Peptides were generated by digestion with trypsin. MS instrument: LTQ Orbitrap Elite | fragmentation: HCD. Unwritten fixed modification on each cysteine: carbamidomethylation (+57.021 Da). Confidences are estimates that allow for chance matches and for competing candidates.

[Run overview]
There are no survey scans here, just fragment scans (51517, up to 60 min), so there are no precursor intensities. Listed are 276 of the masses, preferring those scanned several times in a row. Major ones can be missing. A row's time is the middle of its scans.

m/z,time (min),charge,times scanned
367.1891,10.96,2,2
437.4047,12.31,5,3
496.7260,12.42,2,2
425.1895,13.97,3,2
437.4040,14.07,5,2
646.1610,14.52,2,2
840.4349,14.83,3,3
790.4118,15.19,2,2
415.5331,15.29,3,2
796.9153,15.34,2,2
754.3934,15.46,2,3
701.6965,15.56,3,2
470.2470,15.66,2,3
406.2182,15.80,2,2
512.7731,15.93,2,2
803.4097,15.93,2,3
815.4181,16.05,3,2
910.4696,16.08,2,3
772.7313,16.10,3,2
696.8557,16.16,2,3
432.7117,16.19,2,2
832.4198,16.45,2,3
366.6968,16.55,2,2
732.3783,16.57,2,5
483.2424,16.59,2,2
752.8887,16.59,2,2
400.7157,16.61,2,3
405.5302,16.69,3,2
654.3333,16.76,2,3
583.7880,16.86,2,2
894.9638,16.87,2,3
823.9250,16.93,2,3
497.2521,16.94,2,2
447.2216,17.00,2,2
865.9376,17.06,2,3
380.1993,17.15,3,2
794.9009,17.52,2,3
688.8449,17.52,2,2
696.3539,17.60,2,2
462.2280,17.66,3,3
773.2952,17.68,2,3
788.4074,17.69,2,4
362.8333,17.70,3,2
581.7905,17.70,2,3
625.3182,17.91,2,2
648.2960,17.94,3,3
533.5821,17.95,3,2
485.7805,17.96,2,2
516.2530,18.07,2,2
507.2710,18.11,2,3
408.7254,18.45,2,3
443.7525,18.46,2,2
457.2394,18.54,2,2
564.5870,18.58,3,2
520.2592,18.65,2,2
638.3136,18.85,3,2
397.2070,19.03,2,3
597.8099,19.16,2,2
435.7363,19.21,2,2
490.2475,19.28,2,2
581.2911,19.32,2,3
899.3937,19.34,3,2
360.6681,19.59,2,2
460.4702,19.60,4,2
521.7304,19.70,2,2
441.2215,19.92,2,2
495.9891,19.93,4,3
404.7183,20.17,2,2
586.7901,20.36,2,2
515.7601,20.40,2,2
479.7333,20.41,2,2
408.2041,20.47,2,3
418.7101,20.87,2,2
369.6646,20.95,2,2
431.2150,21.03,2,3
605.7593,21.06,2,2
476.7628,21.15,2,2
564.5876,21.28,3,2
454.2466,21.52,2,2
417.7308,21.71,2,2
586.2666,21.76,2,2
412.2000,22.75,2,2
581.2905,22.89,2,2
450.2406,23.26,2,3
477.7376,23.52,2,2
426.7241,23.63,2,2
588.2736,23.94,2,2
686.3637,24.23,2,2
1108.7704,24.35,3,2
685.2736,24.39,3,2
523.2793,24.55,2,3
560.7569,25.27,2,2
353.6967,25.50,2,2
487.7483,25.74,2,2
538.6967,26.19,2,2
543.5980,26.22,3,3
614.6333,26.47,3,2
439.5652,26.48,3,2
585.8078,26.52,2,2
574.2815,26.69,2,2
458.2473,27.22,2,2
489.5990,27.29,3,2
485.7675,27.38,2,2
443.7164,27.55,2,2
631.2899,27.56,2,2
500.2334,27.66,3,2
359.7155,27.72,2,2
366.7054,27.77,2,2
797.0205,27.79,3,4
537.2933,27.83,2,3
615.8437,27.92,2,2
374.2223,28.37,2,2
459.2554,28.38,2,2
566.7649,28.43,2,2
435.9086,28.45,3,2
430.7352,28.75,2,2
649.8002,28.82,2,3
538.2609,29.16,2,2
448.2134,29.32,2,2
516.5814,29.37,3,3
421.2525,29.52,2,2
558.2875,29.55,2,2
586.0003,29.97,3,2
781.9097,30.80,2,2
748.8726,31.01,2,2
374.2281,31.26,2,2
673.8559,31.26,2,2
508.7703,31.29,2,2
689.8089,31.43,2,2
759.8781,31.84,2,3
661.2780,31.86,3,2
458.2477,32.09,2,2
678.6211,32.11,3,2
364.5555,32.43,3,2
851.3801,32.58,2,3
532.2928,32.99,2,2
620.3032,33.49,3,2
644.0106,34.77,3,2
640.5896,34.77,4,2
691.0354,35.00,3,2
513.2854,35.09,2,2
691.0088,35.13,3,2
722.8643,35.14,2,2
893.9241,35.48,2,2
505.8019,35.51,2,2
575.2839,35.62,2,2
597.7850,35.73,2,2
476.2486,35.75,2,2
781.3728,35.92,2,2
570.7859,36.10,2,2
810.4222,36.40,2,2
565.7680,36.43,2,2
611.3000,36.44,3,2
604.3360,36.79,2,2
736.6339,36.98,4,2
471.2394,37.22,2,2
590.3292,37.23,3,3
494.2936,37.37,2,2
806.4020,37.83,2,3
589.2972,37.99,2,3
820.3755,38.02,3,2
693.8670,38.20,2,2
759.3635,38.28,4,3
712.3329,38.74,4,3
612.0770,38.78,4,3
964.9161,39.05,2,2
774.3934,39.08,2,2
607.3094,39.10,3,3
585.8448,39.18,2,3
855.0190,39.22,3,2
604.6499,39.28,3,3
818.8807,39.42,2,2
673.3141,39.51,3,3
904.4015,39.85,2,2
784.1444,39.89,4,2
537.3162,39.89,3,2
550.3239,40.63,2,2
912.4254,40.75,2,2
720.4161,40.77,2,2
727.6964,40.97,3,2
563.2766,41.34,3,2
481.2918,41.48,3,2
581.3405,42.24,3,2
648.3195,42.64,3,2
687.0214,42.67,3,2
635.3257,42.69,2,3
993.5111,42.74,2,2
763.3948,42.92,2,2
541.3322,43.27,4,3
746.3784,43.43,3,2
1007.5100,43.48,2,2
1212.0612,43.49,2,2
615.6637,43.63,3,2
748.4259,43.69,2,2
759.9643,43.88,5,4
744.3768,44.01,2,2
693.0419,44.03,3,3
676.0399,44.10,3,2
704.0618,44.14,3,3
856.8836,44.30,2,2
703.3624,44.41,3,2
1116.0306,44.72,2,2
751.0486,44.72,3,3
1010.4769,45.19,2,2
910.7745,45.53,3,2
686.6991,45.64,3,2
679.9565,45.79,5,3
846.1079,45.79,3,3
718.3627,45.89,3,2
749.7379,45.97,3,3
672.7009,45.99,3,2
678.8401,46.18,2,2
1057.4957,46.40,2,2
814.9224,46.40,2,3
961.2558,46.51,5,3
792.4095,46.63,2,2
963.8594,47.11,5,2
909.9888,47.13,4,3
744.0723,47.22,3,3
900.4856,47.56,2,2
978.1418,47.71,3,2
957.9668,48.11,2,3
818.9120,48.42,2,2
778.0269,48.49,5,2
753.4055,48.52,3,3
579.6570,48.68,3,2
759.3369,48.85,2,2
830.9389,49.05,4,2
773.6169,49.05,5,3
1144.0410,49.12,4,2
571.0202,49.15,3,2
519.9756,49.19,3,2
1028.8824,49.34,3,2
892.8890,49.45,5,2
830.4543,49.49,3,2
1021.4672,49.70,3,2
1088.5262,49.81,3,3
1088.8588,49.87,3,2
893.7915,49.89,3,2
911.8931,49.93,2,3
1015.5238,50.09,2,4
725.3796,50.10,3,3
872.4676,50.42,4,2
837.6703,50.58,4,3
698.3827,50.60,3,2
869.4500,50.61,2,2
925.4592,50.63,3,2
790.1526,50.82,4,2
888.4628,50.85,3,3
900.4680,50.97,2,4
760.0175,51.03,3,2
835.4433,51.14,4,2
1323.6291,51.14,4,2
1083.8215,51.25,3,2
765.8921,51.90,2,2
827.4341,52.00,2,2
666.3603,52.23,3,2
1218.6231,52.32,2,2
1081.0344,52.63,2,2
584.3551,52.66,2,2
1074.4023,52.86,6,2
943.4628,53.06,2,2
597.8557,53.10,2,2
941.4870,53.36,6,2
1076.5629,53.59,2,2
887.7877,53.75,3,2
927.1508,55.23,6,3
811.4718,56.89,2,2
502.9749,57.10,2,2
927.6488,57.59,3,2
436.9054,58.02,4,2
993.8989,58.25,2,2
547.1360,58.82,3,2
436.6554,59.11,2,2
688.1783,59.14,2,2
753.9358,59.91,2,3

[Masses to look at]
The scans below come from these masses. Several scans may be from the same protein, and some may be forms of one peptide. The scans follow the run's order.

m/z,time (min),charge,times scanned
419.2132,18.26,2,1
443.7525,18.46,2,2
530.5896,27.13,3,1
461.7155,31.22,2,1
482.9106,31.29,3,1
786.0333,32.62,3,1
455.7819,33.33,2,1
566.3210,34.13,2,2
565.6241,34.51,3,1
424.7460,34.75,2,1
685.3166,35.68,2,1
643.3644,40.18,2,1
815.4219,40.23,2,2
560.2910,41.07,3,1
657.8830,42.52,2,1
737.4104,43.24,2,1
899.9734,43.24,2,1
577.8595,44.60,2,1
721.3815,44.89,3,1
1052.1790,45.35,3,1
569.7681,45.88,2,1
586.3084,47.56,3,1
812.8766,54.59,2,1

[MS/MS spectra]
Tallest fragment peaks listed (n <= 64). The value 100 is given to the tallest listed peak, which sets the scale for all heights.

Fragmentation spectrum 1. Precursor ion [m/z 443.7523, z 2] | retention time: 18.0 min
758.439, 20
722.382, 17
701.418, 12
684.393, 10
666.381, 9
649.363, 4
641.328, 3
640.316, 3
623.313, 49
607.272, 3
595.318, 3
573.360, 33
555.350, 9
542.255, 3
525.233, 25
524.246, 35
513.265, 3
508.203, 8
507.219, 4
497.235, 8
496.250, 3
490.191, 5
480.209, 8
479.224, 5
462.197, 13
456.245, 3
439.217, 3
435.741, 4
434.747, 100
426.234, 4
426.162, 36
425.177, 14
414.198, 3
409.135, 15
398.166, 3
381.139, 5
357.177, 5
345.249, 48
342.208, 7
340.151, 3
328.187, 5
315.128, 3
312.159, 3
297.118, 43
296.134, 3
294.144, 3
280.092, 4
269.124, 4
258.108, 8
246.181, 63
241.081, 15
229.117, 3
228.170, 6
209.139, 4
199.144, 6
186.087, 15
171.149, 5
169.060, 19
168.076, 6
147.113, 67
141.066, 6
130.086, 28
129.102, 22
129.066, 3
Identified fragments: 129.102: y1-H2O+ | 130.086: y1-NH3+ | 147.113: y1+ | 168.076: b2-H2O+ | 169.060: b2-NH3+ | 171.149: VV-CO internal | 186.087: b2+ | 199.144: VV internal | 228.170: y2-H2O+ | 229.117: EV internal | 246.181: y2+ | 258.108: QE internal | 296.134: b3-H2O+ | 297.118: b3-NH3+ | 315.128: GQE internal | 328.187: EVV internal | 342.208: y6-H2O++ | 345.249: y3+ | 357.177: QEV internal | 414.198: GQEV internal | 425.177: b4-H2O+ | 426.162: b4-NH3+ | 434.747: precursor-H2O++ | 456.245: QEVV internal | 524.246: b5-H2O+ | 525.233: b5-NH3+ | 542.255: b5+ | 555.350: y5-H2O+ | 573.360: y5+ | 623.313: b6-H2O+ | 641.328: b6+ | 684.393: y6-NH3+ | 701.418: y6+ | 722.382: b7-H2O+ | 758.439: y7+
Possible peptides: {"QGQEVVVK": 0.99}

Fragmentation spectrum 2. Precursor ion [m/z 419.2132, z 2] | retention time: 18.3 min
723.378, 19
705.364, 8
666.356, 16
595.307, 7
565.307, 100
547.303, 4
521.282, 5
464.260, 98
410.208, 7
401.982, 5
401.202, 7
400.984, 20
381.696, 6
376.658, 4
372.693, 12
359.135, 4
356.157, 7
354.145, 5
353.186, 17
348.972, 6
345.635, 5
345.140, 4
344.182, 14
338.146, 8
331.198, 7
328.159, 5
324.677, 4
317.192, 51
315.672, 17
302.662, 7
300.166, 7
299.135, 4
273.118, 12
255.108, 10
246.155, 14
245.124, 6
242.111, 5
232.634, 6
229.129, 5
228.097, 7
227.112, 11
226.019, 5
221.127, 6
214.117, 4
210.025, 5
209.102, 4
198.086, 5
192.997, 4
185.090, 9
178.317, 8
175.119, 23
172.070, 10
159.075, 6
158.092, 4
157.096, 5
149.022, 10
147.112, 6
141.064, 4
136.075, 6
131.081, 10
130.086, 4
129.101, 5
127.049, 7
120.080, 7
Identified fragments: 120.080: immonium F | 131.081: GT-CO internal | 141.064: GT-H2O internal | 158.092: y1-NH3+ | 159.075: GT internal | 172.070: b3+ | 175.119: y1+ | 229.129: y2-NH3+ | 232.634: y4++ | 245.124: a4+ | 246.155: y2+ | 255.108: b4-H2O+ | 273.118: b4+ | 300.166: y3-NH3+ | 317.192: y3+ | 324.677: y6-H2O++ | 353.186: y7-H2O++ | 356.157: b5-H2O+ | 381.696: y8-H2O++ | 410.208: precursor-H2O++ | 464.260: y4+ | 547.303: y5-H2O+ | 565.307: y5+ | 666.356: y6+ | 705.364: y7-H2O+ | 723.378: y7+
Possible peptides: {"GGGTTFAAR": 0.99}

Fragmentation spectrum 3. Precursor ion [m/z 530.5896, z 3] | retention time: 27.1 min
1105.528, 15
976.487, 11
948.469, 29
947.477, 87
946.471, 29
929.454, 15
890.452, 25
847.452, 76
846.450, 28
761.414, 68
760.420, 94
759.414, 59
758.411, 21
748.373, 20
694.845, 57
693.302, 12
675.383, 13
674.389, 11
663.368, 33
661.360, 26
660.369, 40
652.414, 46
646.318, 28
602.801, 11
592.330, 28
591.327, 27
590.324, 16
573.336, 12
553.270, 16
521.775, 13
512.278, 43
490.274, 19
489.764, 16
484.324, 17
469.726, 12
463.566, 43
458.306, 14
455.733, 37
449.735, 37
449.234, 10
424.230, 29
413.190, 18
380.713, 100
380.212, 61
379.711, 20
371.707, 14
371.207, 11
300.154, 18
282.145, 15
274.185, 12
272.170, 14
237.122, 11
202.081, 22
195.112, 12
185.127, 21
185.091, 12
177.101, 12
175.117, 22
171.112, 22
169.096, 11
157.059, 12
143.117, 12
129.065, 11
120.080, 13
Identified fragments: 175.117: y1+ | 202.081: b2+ | 424.230: y7++ | 463.566: y12+++ | 553.270: y9++ | 602.801: y10++ | 646.318: y11++ | 694.845: y12++ | 748.373: y6+ | 847.452: y7+ | 976.487: y8+ | 1105.528: y9+
Possible peptides: {"SNPSVEEVNAEMKR": 0.99}

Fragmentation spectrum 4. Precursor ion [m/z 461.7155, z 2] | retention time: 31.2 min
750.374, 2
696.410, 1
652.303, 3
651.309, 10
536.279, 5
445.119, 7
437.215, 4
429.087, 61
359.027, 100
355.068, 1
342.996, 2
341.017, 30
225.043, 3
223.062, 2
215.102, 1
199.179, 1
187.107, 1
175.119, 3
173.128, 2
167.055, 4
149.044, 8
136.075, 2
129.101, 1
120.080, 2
Identified fragments: 120.080: immonium F | 175.119: y1+ | 437.215: y3+ | 536.279: y4+ | 651.309: y5+ | 750.374: y6+
Possible peptides: {"GDVDVFDR": 0.90}

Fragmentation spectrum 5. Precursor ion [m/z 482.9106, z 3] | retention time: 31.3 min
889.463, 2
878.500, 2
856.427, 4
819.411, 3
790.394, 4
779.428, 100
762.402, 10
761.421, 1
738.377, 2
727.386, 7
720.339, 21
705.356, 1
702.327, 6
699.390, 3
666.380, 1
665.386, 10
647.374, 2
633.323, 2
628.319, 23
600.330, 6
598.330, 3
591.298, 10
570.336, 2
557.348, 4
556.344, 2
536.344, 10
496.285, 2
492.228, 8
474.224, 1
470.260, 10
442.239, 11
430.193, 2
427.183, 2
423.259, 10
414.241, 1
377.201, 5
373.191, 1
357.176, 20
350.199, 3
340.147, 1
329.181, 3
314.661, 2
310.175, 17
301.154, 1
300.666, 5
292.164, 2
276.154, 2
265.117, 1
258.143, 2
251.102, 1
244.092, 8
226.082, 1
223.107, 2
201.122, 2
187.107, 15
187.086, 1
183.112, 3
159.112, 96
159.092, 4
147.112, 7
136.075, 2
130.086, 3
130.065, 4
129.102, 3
Identified fragments: 129.102: y1-H2O+ | 130.086: y1-NH3+ | 147.112: y1+ | 159.092: immonium W | 258.143: y2-H2O+ | 276.154: y2+ | 314.661: b5++ | 377.201: y3+ | 414.241: a4+ | 442.239: b4+ | 492.228: y4+ | 591.298: y5+ | 628.319: b5+ | 699.390: a6+ | 702.327: y6-H2O+ | 720.339: y6+ | 727.386: b6+ | 819.411: y7+ | 856.427: b7+
Possible peptides: {"GRVEWVEVDTEK": 0.99}
Looks chimeric with: SVNELIYK, charge 2, m/z 483.27; its peaks: 187.107: b2+ | 310.175: y2+ | 423.259: y3+ | 430.193: b4+ | 536.344: y4+ | 665.386: y5+ | 779.428: y6+ | 878.500: y7+

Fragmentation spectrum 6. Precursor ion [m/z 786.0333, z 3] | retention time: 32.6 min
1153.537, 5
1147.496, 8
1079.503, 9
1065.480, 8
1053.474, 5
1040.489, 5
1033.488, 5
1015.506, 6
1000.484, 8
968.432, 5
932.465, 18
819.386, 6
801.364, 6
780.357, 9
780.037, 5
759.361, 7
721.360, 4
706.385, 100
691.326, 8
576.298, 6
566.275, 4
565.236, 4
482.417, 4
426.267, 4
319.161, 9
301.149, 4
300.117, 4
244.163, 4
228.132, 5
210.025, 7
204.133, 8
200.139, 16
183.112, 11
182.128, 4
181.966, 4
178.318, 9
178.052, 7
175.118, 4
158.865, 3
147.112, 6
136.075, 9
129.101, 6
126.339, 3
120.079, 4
Identified fragments: 129.101: y1-H2O+ | 136.075: immonium Y | 147.112: y1+ | 200.139: a2+ | 204.133: y2+ | 228.132: b2+ | 301.149: y3-H2O+ | 319.161: y3+ | 576.298: y6+ | 691.326: y7+ | 780.037: precursor-H2O+++ | 780.357: precursor-NH3+++ | 801.364: y8-H2O+ | 819.386: y8+ | 932.465: y9+ | 1000.484: y18++ | 1015.506: y10-CH4SO+ | 1079.503: y10+ | 1147.496: b10-NH3+
Possible peptides: {"QVETDGKEYNIM(ox)LQDGTVDGK": 0.99}

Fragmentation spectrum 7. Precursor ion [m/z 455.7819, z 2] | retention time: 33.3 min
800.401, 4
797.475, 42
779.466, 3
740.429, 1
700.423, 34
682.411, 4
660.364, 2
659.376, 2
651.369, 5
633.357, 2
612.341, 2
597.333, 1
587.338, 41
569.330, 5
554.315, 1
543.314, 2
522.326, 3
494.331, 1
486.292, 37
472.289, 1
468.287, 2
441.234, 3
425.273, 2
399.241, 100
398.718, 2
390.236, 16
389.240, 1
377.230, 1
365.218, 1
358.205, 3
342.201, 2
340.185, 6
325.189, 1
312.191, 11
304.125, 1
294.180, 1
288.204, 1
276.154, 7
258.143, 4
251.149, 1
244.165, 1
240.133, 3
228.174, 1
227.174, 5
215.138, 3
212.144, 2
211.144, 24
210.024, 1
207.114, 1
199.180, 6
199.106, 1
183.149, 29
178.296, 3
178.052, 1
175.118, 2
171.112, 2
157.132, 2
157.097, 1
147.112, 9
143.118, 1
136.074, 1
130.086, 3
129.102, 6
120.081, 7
Identified fragments: 129.102: y1-H2O+ | 130.086: y1-NH3+ | 147.112: y1+ | 171.112: TP-CO internal | 183.149: a2+ | 199.106: TP internal | 211.144: b2+ | 215.138: LT internal | 258.143: y2-H2O+ | 276.154: y2+ | 294.180: PLT-H2O internal | 312.191: PLT internal | 340.185: PIE internal | 342.201: y6-NH3++ | 389.240: y3+ | 390.236: y7-H2O++ | 399.241: y7++ | 425.273: b4+ | 441.234: TPIE internal | 486.292: y4+ | 494.331: a5+ | 522.326: b5+ | 569.330: y5-H2O+ | 587.338: y5+ | 651.369: PLTPIE internal | 682.411: y6-H2O+ | 700.423: y6+ | 779.466: y7-H2O+ | 797.475: y7+
Possible peptides: {"IPLTPIEK": 0.99}

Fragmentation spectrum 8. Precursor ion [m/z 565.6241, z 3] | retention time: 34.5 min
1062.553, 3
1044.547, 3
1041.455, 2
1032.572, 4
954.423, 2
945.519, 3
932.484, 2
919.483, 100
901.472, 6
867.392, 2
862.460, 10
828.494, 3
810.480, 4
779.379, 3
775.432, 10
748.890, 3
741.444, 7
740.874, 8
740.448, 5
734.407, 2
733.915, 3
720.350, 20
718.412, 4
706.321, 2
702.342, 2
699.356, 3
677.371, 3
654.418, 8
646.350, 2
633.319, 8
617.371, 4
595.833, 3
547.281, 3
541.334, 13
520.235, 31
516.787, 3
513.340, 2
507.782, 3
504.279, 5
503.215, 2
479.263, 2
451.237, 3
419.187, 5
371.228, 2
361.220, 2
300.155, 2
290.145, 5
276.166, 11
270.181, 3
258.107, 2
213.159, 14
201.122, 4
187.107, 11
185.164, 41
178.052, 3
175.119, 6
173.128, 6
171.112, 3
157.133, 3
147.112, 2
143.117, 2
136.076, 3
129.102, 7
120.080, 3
Identified fragments: 175.119: y1+ | 290.145: y2+ | 300.155: IDA internal | 371.228: b7++ | 419.187: y3+ | 513.340: a5+ | 520.235: y4+ | 541.334: b5+ | 633.319: y5+ | 654.418: b6+ | 702.342: y6-H2O+ | 720.350: y6+ | 741.444: b7+ | 867.392: y7+ | 954.423: y8+ | 1041.455: y9+ | 1044.547: b10-H2O+ | 1062.553: b10+
Possible peptides: {"KIDAILSSM(ox)SITEDR": 0.99}
Looks chimeric with: VIGSGTILDTR, charge 2, m/z 566.32; its peaks: 213.159: b2+ | 270.181: b3+ | 276.166: y2+ | 504.279: y4+ | 718.412: y6+ | 775.432: y7+ | 862.460: y8+ | 919.483: y9+ | 1032.572: y10+

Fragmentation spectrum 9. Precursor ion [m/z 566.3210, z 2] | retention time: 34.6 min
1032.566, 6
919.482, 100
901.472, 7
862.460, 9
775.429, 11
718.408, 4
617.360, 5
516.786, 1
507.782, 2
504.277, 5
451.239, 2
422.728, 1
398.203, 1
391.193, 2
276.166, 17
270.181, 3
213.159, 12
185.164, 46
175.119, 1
Identified fragments: 175.119: y1+ | 185.164: a2+ | 213.159: b2+ | 270.181: b3+ | 276.166: y2+ | 391.193: y3+ | 422.728: y8-H2O++ | 451.239: y9-H2O++ | 504.277: y4+ | 507.782: y10-H2O++ | 516.786: y10++ | 617.360: y5+ | 718.408: y6+ | 775.429: y7+ | 862.460: y8+ | 901.472: y9-H2O+ | 919.482: y9+ | 1032.566: y10+
Possible peptides: {"VIGSGTILDTR": 0.99}

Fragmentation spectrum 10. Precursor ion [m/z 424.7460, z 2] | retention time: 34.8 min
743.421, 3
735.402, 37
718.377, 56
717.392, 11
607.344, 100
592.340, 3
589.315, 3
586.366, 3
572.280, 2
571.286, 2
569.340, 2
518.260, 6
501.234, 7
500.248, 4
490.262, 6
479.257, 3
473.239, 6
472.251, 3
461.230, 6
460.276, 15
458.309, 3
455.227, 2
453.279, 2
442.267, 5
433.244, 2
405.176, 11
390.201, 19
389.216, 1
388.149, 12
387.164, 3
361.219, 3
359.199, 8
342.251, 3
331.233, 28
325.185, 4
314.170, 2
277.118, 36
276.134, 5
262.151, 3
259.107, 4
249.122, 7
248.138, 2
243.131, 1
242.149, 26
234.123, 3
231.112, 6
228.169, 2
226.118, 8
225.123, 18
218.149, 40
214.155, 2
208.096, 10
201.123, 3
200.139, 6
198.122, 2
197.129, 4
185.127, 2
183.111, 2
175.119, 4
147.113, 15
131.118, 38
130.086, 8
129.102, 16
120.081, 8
Identified fragments: 120.081: immonium F | 129.102: y1-H2O+ | 130.086: y1-NH3+ | 147.113: y1+ | 185.127: IA internal | 200.139: y2-H2O+ | 201.123: y2-NH3+ | 214.155: a2+ | 218.149: y2+ | 225.123: b2-NH3+ | 242.149: b2+ | 248.138: QF-CO internal | 249.122: FE-CO internal | 259.107: FE-H2O internal | 276.134: QF internal | 277.118: FE internal | 314.170: EIA internal | 331.233: y3+ | 359.199: y6-H2O++ | 361.219: a3+ | 387.164: QFE-H2O internal | 389.216: b3+ | 390.201: FEI internal | 405.176: QFE internal | 442.267: y4-H2O+ | 460.276: y4+ | 490.262: a4+ | 500.248: b4-H2O+ | 501.234: b4-NH3+ | 518.260: b4+ | 607.344: y5+ | 717.392: y6-H2O+ | 718.377: y6-NH3+ | 735.402: y6+
Possible peptides: {"LQFEIAK": 0.99}

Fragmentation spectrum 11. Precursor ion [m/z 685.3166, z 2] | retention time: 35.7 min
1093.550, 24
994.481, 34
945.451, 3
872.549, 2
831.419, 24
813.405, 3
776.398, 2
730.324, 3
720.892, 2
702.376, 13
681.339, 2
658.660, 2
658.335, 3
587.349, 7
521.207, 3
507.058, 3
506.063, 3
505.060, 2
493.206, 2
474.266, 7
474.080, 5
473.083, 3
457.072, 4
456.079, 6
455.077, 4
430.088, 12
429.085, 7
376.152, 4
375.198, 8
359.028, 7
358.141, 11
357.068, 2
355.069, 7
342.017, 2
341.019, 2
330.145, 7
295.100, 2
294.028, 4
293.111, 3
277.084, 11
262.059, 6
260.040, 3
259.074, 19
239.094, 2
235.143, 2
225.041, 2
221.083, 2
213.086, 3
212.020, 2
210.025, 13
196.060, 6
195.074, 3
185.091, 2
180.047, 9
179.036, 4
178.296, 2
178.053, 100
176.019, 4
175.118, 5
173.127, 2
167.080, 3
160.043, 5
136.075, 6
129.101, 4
Identified fragments: 136.075: immonium Y | 175.118: y1+ | 213.086: b2-CH4SO+ | 259.074: b2-H2O+ | 277.084: b2+ | 358.141: b3-H2O+ | 375.198: y3+ | 376.152: b3+ | 474.266: y4+ | 521.207: b4-H2O+ | 587.349: y5+ | 702.376: y6+ | 813.405: y7-H2O+ | 831.419: y7+ | 994.481: y8+ | 1093.550: y9+
Possible peptides: {"EM(ox)VYEDLVAER": 0.99}

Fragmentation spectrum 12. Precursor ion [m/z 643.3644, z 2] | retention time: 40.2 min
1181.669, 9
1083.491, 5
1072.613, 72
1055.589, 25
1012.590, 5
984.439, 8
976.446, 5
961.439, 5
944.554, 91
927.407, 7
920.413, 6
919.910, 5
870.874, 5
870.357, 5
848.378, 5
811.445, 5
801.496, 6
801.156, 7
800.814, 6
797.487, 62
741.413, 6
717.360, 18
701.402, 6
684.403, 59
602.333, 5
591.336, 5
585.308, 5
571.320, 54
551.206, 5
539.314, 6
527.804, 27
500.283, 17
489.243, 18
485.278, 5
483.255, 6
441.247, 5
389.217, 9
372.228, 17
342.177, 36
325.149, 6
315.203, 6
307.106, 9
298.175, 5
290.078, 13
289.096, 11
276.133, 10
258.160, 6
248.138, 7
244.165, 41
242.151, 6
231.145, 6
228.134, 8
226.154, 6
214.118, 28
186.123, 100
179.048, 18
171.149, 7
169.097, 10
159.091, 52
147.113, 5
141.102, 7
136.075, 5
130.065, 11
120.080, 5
Identified fragments: 120.080: immonium F | 141.102: AP-CO internal | 147.113: y1+ | 169.097: AP internal | 186.123: a2+ | 214.118: b2+ | 226.154: y2-H2O+ | 228.134: VQ internal | 244.165: y2+ | 248.138: QF-CO internal | 276.133: QF internal | 298.175: y3-NH3+ | 315.203: y3+ | 325.149: b3-NH3+ | 342.177: b3+ | 389.217: QFL internal | 483.255: y5-NH3+ | 489.243: b4+ | 500.283: y5+ | 571.320: y6+ | 585.308: b5-NH3+ | 602.333: b5+ | 684.403: y7+ | 797.487: y8+ | 944.554: y9+ | 1055.589: y10-NH3+ | 1072.613: y10+
Possible peptides: {"NVQFLLAQGAPK": 0.99}

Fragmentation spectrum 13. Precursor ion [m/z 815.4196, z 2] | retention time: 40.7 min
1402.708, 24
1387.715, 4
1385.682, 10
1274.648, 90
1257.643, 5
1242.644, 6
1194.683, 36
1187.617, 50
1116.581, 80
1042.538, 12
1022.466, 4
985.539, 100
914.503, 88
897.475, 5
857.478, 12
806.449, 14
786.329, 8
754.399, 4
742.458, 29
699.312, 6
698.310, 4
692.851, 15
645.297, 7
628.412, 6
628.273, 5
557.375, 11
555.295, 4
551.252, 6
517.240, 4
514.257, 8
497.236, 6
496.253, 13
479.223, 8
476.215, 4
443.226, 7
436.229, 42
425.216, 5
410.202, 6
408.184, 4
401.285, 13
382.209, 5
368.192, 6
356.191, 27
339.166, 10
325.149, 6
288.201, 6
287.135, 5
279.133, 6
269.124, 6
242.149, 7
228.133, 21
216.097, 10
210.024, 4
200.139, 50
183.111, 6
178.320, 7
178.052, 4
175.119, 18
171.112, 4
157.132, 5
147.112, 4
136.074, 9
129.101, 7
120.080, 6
Identified fragments: 175.119: y1+ | 200.139: a2+ | 216.097: QS internal | 228.133: b2+ | 242.149: LQ internal | 269.124: QSA-H2O internal | 287.135: QSA internal | 288.201: y2+ | 339.166: b3-NH3+ | 356.191: b3+ | 401.285: y3+ | 425.216: b4-H2O+ | 443.226: b4+ | 496.253: b5-H2O+ | 497.236: b5-NH3+ | 514.257: b5+ | 557.375: y5+ | 628.273: b6-NH3+ | 628.412: y6+ | 645.297: b6+ | 692.851: y14-H2O++ | 699.312: b7-NH3+ | 742.458: y7+ | 857.478: y8+ | 897.475: y9-NH3+ | 914.503: y9+ | 985.539: y10+ | 1116.581: y11+ | 1187.617: y12+ | 1274.648: y13+ | 1385.682: y14-NH3+ | 1402.708: y14+
Possible peptides: {"NLQSAMAGDNAGVLLR": 0.99}

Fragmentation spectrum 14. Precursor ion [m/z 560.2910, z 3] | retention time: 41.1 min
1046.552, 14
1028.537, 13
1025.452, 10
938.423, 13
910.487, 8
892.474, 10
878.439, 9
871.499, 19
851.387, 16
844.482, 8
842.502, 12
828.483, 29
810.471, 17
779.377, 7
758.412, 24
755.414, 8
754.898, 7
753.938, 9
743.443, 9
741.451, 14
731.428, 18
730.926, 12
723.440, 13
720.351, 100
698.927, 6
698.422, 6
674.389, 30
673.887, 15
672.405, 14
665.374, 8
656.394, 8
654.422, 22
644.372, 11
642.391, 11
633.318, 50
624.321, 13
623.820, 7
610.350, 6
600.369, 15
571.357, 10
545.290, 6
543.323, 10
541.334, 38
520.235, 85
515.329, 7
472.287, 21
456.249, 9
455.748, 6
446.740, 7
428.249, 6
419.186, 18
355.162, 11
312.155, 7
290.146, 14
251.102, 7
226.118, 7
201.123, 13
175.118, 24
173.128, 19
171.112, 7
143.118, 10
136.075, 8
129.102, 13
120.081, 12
Compared with scan 8, the neutral mass is about 16.00 Da lighter. Recurring here: scan 8's b6+, b7+, y1+, y2+, y3+, y4+, y5+ and y6+. Shifted by that mass: that scan's b10+ to 1046.552, y7+ to 851.387, y8+ to 938.423, y9+ to 1025.452.
Identified fragments: 173.128: LS-CO internal | 175.118: y1+ | 201.123: LS internal | 290.146: y2+ | 419.186: y3+ | 428.249: b4+ | 520.235: y4+ | 541.334: b5+ | 633.318: y5+ | 654.422: b6+ | 720.351: y6+ | 723.440: b7-H2O+ | 741.451: b7+ | 810.471: b8-H2O+ | 828.483: b8+ | 851.387: y7+ | 938.423: y8+ | 1025.452: y9+ | 1028.537: b10-H2O+ | 1046.552: b10+
Possible peptides: {"KIDAILSSMSITEDR": 0.99}

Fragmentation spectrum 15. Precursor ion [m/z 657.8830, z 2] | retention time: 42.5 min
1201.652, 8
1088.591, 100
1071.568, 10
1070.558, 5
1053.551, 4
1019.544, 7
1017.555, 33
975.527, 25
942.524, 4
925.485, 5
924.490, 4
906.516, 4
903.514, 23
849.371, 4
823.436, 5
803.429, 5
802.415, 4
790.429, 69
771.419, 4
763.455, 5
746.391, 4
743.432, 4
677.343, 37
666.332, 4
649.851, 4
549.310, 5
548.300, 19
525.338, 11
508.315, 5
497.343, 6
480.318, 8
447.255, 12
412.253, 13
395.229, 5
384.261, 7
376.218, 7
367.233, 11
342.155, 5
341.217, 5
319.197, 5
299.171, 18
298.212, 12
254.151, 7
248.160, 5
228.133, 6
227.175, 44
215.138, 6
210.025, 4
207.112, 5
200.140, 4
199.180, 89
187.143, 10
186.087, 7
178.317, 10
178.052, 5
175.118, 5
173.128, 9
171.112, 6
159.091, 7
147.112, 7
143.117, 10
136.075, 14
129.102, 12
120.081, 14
Identified fragments: 129.102: y1-H2O+ | 147.112: y1+ | 186.087: AN internal | 199.180: a2+ | 200.140: NL-CO internal | 227.175: b2+ | 228.133: NL internal | 248.160: y2+ | 298.212: b3+ | 299.171: IAN internal | 319.197: y3+ | 341.217: NLL internal | 376.218: y4+ | 384.261: a4+ | 395.229: b4-NH3+ | 412.253: b4+ | 447.255: y5+ | 497.343: a5+ | 508.315: b5-NH3+ | 525.338: b5+ | 548.300: y6+ | 677.343: y7+ | 790.429: y8+ | 903.514: y9+ | 1017.555: y10+ | 1071.568: y11-NH3+ | 1088.591: y11+
Possible peptides: {"LIANLLETAGATK": 0.99}

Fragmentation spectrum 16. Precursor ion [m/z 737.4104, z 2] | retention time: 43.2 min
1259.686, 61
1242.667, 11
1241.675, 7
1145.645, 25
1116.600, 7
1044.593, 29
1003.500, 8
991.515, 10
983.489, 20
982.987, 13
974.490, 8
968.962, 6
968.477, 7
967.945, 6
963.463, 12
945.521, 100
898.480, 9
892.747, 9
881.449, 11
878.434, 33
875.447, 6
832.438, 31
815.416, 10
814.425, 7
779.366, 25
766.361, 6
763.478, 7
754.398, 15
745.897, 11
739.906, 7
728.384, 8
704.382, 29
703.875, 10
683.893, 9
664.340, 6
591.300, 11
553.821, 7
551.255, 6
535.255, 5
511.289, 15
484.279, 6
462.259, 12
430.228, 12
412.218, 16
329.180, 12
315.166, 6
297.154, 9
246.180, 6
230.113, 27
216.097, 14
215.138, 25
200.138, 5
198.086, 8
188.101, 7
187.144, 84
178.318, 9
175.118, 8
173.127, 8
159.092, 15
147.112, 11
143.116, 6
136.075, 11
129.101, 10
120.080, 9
Identified fragments: 129.101: y1-H2O+ | 147.112: y1+ | 187.144: a2+ | 188.101: NT-CO internal | 198.086: NT-H2O internal | 215.138: b2+ | 216.097: NT internal | 246.180: y2+ | 297.154: NTV-H2O internal | 315.166: NTV internal | 329.180: b3+ | 412.218: b4-H2O+ | 430.228: b4+ | 462.259: y4+ | 511.289: b5-H2O+ | 591.300: y5+ | 704.382: y6+ | 814.425: y7-H2O+ | 815.416: y7-NH3+ | 832.438: y7+ | 945.521: y8+ | 1044.593: y9+ | 1145.645: y10+ | 1241.675: y11-H2O+ | 1242.667: y11-NH3+ | 1259.686: y11+
Possible peptides: {"TINTVLQLESEVK": 0.90, "TLNTVLQLESEVK": 0.05}
Leucine and isoleucine cannot be told apart here.

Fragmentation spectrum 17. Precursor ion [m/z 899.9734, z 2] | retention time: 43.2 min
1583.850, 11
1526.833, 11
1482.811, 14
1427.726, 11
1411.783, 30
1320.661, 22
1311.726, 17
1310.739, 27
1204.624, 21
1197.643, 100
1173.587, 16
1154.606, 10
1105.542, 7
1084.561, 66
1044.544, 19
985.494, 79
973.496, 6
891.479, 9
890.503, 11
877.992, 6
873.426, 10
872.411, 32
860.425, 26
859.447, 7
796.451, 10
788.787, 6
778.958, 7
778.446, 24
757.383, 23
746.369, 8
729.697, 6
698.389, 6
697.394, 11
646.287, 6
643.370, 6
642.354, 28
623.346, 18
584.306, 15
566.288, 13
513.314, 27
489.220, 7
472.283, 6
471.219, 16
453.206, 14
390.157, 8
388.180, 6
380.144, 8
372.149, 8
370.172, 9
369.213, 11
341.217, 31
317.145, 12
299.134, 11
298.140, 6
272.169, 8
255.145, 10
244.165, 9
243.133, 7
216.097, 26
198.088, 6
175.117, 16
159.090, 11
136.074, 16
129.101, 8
Identified fragments: 175.117: y1+ | 198.088: b2-H2O+ | 216.097: b2+ | 299.134: b3-H2O+ | 317.145: b3+ | 370.172: b4-H2O+ | 388.180: b4+ | 471.219: b5-H2O+ | 513.314: y4+ | 584.306: b6-H2O+ | 642.354: y5+ | 697.394: b7-H2O+ | 757.383: y6+ | 796.451: b8-H2O+ | 872.411: y7+ | 985.494: y8+ | 1084.561: y9+ | 1197.643: y10+ | 1310.739: y11+ | 1411.783: y12+ | 1482.811: y13+ | 1583.850: y14+
Possible peptides: {"SQTATILVIDDEPQIR": 0.90}

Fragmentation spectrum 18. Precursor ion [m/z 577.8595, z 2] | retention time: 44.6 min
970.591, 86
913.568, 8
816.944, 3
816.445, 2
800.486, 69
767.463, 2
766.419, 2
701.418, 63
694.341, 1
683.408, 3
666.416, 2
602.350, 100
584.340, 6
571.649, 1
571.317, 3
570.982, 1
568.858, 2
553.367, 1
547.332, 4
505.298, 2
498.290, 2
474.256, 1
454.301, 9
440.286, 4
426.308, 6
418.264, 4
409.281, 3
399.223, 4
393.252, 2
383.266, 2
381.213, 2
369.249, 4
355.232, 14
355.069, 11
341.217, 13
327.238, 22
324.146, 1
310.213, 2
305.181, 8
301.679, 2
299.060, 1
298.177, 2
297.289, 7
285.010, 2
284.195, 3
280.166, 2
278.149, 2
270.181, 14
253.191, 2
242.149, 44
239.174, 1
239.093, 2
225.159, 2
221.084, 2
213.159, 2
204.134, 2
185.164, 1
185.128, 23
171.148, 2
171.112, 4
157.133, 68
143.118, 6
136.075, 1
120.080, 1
Identified fragments: 143.118: IG-CO internal | 157.133: a2+ | 171.112: IG internal | 185.128: b2+ | 185.164: LV-CO internal | 204.134: y2+ | 213.159: LV internal | 242.149: b3+ | 270.181: GLV internal | 280.166: PSL-H2O internal | 284.195: IGL internal | 298.177: PSL internal | 301.679: y6++ | 305.181: y3+ | 327.238: a4+ | 355.232: b4+ | 369.249: GLVV internal | 383.266: IGLV internal | 399.223: PSLT internal | 409.281: LVVP internal | 418.264: y4+ | 426.308: a5+ | 454.301: b5+ | 505.298: y5+ | 553.367: b6+ | 568.858: precursor-H2O++ | 584.340: y6-H2O+ | 602.350: y6+ | 683.408: y7-H2O+ | 701.418: y7+ | 800.486: y8+ | 913.568: y9+ | 970.591: y10+
Possible peptides: {"AIGLVVPSLTGK": 0.99}

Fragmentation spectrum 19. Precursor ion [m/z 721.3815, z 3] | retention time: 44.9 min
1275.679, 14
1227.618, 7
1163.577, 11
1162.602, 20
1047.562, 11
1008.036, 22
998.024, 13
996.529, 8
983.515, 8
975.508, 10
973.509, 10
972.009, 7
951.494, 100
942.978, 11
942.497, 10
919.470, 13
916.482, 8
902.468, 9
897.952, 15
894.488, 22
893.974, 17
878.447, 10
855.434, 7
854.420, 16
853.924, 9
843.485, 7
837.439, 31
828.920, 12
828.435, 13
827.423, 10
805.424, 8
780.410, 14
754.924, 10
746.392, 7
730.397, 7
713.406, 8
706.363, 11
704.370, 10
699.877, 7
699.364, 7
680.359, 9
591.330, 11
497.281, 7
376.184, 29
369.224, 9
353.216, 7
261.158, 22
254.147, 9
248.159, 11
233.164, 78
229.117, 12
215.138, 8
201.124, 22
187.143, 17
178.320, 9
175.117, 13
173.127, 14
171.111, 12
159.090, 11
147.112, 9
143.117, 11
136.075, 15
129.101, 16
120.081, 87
Identified fragments: 120.081: immonium F | 129.101: y1-H2O+ | 147.112: y1+ | 187.143: LT-CO internal | 201.124: LD-CO internal | 215.138: LT internal | 229.117: LD internal | 233.164: a2+ | 248.159: y2+ | 261.158: b2+ | 376.184: b3+ | 591.330: y5+ | 706.363: y6+ | 780.410: y14++ | 805.424: y7+ | 828.435: y15-H2O++ | 828.920: y15-NH3++ | 837.439: y15++ | 893.974: y16++ | 919.470: y8+ | 942.497: y17-H2O++ | 942.978: y17-NH3++ | 951.494: y17++ | 983.515: b9-NH3+ | 1008.036: y18++ | 1047.562: y9+ | 1162.602: y10+ | 1275.679: y11+
Possible peptides: {"FLDINGNLIDKNVDTELTK": 0.99}

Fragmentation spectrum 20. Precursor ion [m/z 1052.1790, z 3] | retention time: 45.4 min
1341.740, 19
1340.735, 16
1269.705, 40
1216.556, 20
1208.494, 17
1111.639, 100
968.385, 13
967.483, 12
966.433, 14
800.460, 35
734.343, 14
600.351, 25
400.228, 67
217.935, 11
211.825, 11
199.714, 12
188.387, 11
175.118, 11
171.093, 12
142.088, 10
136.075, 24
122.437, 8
Identified fragments: 136.075: immonium Y | 175.118: y1+ | 400.228: y3+ | 600.351: y5+ | 800.460: y7+ | 1111.639: y10+ | 1208.494: b12+ | 1269.705: y12+ | 1340.735: y13+ | 1341.740: y13+ 13C
Possible peptides: {"YLSQGGGTDAEELQYSNAGTPTISISIPQR with an M+1 precursor": 0.80}

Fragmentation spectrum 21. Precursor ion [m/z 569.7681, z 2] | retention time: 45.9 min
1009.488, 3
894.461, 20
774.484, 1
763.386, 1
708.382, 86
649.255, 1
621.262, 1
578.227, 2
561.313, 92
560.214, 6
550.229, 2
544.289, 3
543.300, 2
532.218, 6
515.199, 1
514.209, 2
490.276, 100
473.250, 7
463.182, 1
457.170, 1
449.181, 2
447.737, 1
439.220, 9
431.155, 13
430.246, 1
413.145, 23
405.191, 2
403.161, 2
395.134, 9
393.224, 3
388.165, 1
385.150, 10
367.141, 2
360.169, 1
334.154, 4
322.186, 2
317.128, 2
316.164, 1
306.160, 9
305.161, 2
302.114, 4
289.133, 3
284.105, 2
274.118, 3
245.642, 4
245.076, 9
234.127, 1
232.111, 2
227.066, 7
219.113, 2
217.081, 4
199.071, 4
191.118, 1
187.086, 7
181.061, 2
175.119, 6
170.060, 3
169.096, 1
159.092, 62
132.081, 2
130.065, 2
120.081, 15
Identified fragments: 120.081: immonium F | 159.092: immonium W | 169.096: AP internal | 175.119: y1+ | 191.118: FA-CO internal | 217.081: a2+ | 219.113: FA internal | 227.066: b2-H2O+ | 245.076: b2+ | 245.642: y4++ | 274.118: DW-CO internal | 302.114: DW internal | 305.161: y2-NH3+ | 306.160: WF-CO internal | 316.164: FAP internal | 322.186: y2+ | 334.154: WF internal | 393.224: y3+ | 403.161: a3+ | 405.191: WFA internal | 413.145: b3-H2O+ | 431.155: b3+ | 439.220: y7-NH3++ | 447.737: y7++ | 449.181: DWF internal | 473.250: y4-NH3+ | 490.276: y4+ | 544.289: y5-NH3+ | 550.229: a4+ | 560.214: b4-H2O+ | 561.313: y5+ | 578.227: b4+ | 621.262: a5+ | 649.255: b5+ | 708.382: y6+ | 894.461: y7+ | 1009.488: y8+
Possible peptides: {"EDWFAPAFR": 0.99}

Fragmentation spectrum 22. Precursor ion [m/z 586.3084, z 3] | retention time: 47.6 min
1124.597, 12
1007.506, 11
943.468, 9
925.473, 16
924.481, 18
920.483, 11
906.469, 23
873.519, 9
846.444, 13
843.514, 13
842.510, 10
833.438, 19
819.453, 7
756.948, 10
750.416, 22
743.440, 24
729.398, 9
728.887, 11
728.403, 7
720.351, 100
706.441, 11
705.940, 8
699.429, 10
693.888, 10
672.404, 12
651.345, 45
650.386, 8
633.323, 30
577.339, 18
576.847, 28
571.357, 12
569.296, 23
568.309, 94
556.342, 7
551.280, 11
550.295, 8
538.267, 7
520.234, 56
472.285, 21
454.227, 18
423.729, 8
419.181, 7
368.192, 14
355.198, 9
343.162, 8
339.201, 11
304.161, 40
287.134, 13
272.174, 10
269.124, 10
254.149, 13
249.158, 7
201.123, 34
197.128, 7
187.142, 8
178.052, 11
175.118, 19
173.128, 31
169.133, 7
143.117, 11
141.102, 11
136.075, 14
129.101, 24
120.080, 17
Identified fragments: 120.080: immonium F | 173.128: SL-CO internal | 175.118: y1+ | 201.123: SL internal | 287.134: y2-NH3+ | 304.161: y2+ | 419.181: y3+ | 454.227: b8-NH3++ | 520.234: y4+ | 538.267: b4+ | 633.323: y5+ | 651.345: b5+ | 720.351: y6+ | 750.416: b6+ | 819.453: b7-H2O+ | 833.438: y7+ | 906.469: b8-H2O+ | 920.483: y8+ | 924.481: b8+ | 1007.506: y9+ | 1124.597: b10+
Possible peptides: {"KFDFLVSSLSITDER": 0.99}

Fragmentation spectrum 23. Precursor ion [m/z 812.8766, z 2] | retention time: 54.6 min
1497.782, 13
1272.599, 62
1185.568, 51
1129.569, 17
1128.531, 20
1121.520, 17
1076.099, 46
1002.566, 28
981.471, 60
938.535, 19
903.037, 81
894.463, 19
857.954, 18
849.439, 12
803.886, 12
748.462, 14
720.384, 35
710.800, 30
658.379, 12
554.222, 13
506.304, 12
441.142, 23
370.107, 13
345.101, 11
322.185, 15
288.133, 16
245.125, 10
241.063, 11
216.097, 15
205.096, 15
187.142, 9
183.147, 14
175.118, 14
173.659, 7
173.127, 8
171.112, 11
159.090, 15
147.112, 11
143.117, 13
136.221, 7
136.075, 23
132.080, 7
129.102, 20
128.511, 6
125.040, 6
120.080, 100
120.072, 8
Identified fragments: 120.080: immonium F | 175.118: y1+ | 205.096: b2+ | 322.185: y2+ | 506.304: y4+ | 981.471: y8+ | 1128.531: y9+ | 1185.568: y10+ | 1272.599: y11+
Possible peptides: {"FGFSGFSEMQALFR with an M+1 precursor": 0.90}

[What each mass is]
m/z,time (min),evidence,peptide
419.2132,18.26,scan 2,GGGTTFAAR
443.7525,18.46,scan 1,QGQEVVVK
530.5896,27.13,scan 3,SNPSVEEVNAEMKR
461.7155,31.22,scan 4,GDVDVFDR
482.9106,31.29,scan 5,GRVEWVEVDTEK
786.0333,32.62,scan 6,QVETDGKEYNIM(ox)LQDGTVDGK
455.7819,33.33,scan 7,IPLTPIEK
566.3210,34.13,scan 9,VIGSGTILDTR
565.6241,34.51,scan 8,KIDAILSSM(ox)SITEDR
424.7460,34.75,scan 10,LQFEIAK
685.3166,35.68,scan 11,EM(ox)VYEDLVAER
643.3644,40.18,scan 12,NVQFLLAQGAPK
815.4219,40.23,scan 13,NLQSAMAGDNAGVLLR
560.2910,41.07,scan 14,KIDAILSSMSITEDR
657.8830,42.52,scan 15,LIANLLETAGATK
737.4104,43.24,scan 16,TINTVLQLESEVK
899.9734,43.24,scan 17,SQTATILVIDDEPQIR
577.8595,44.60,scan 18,AIGLVVPSLTGK
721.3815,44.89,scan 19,FLDINGNLIDKNVDTELTK
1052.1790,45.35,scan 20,YLSQGGGTDAEELQYSNAGTPTISISIPQR with an M+1 precursor (uncertain)
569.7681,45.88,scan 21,EDWFAPAFR
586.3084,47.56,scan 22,KFDFLVSSLSITDER
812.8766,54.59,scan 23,FGFSGFSEMQALFR with an M+1 precursor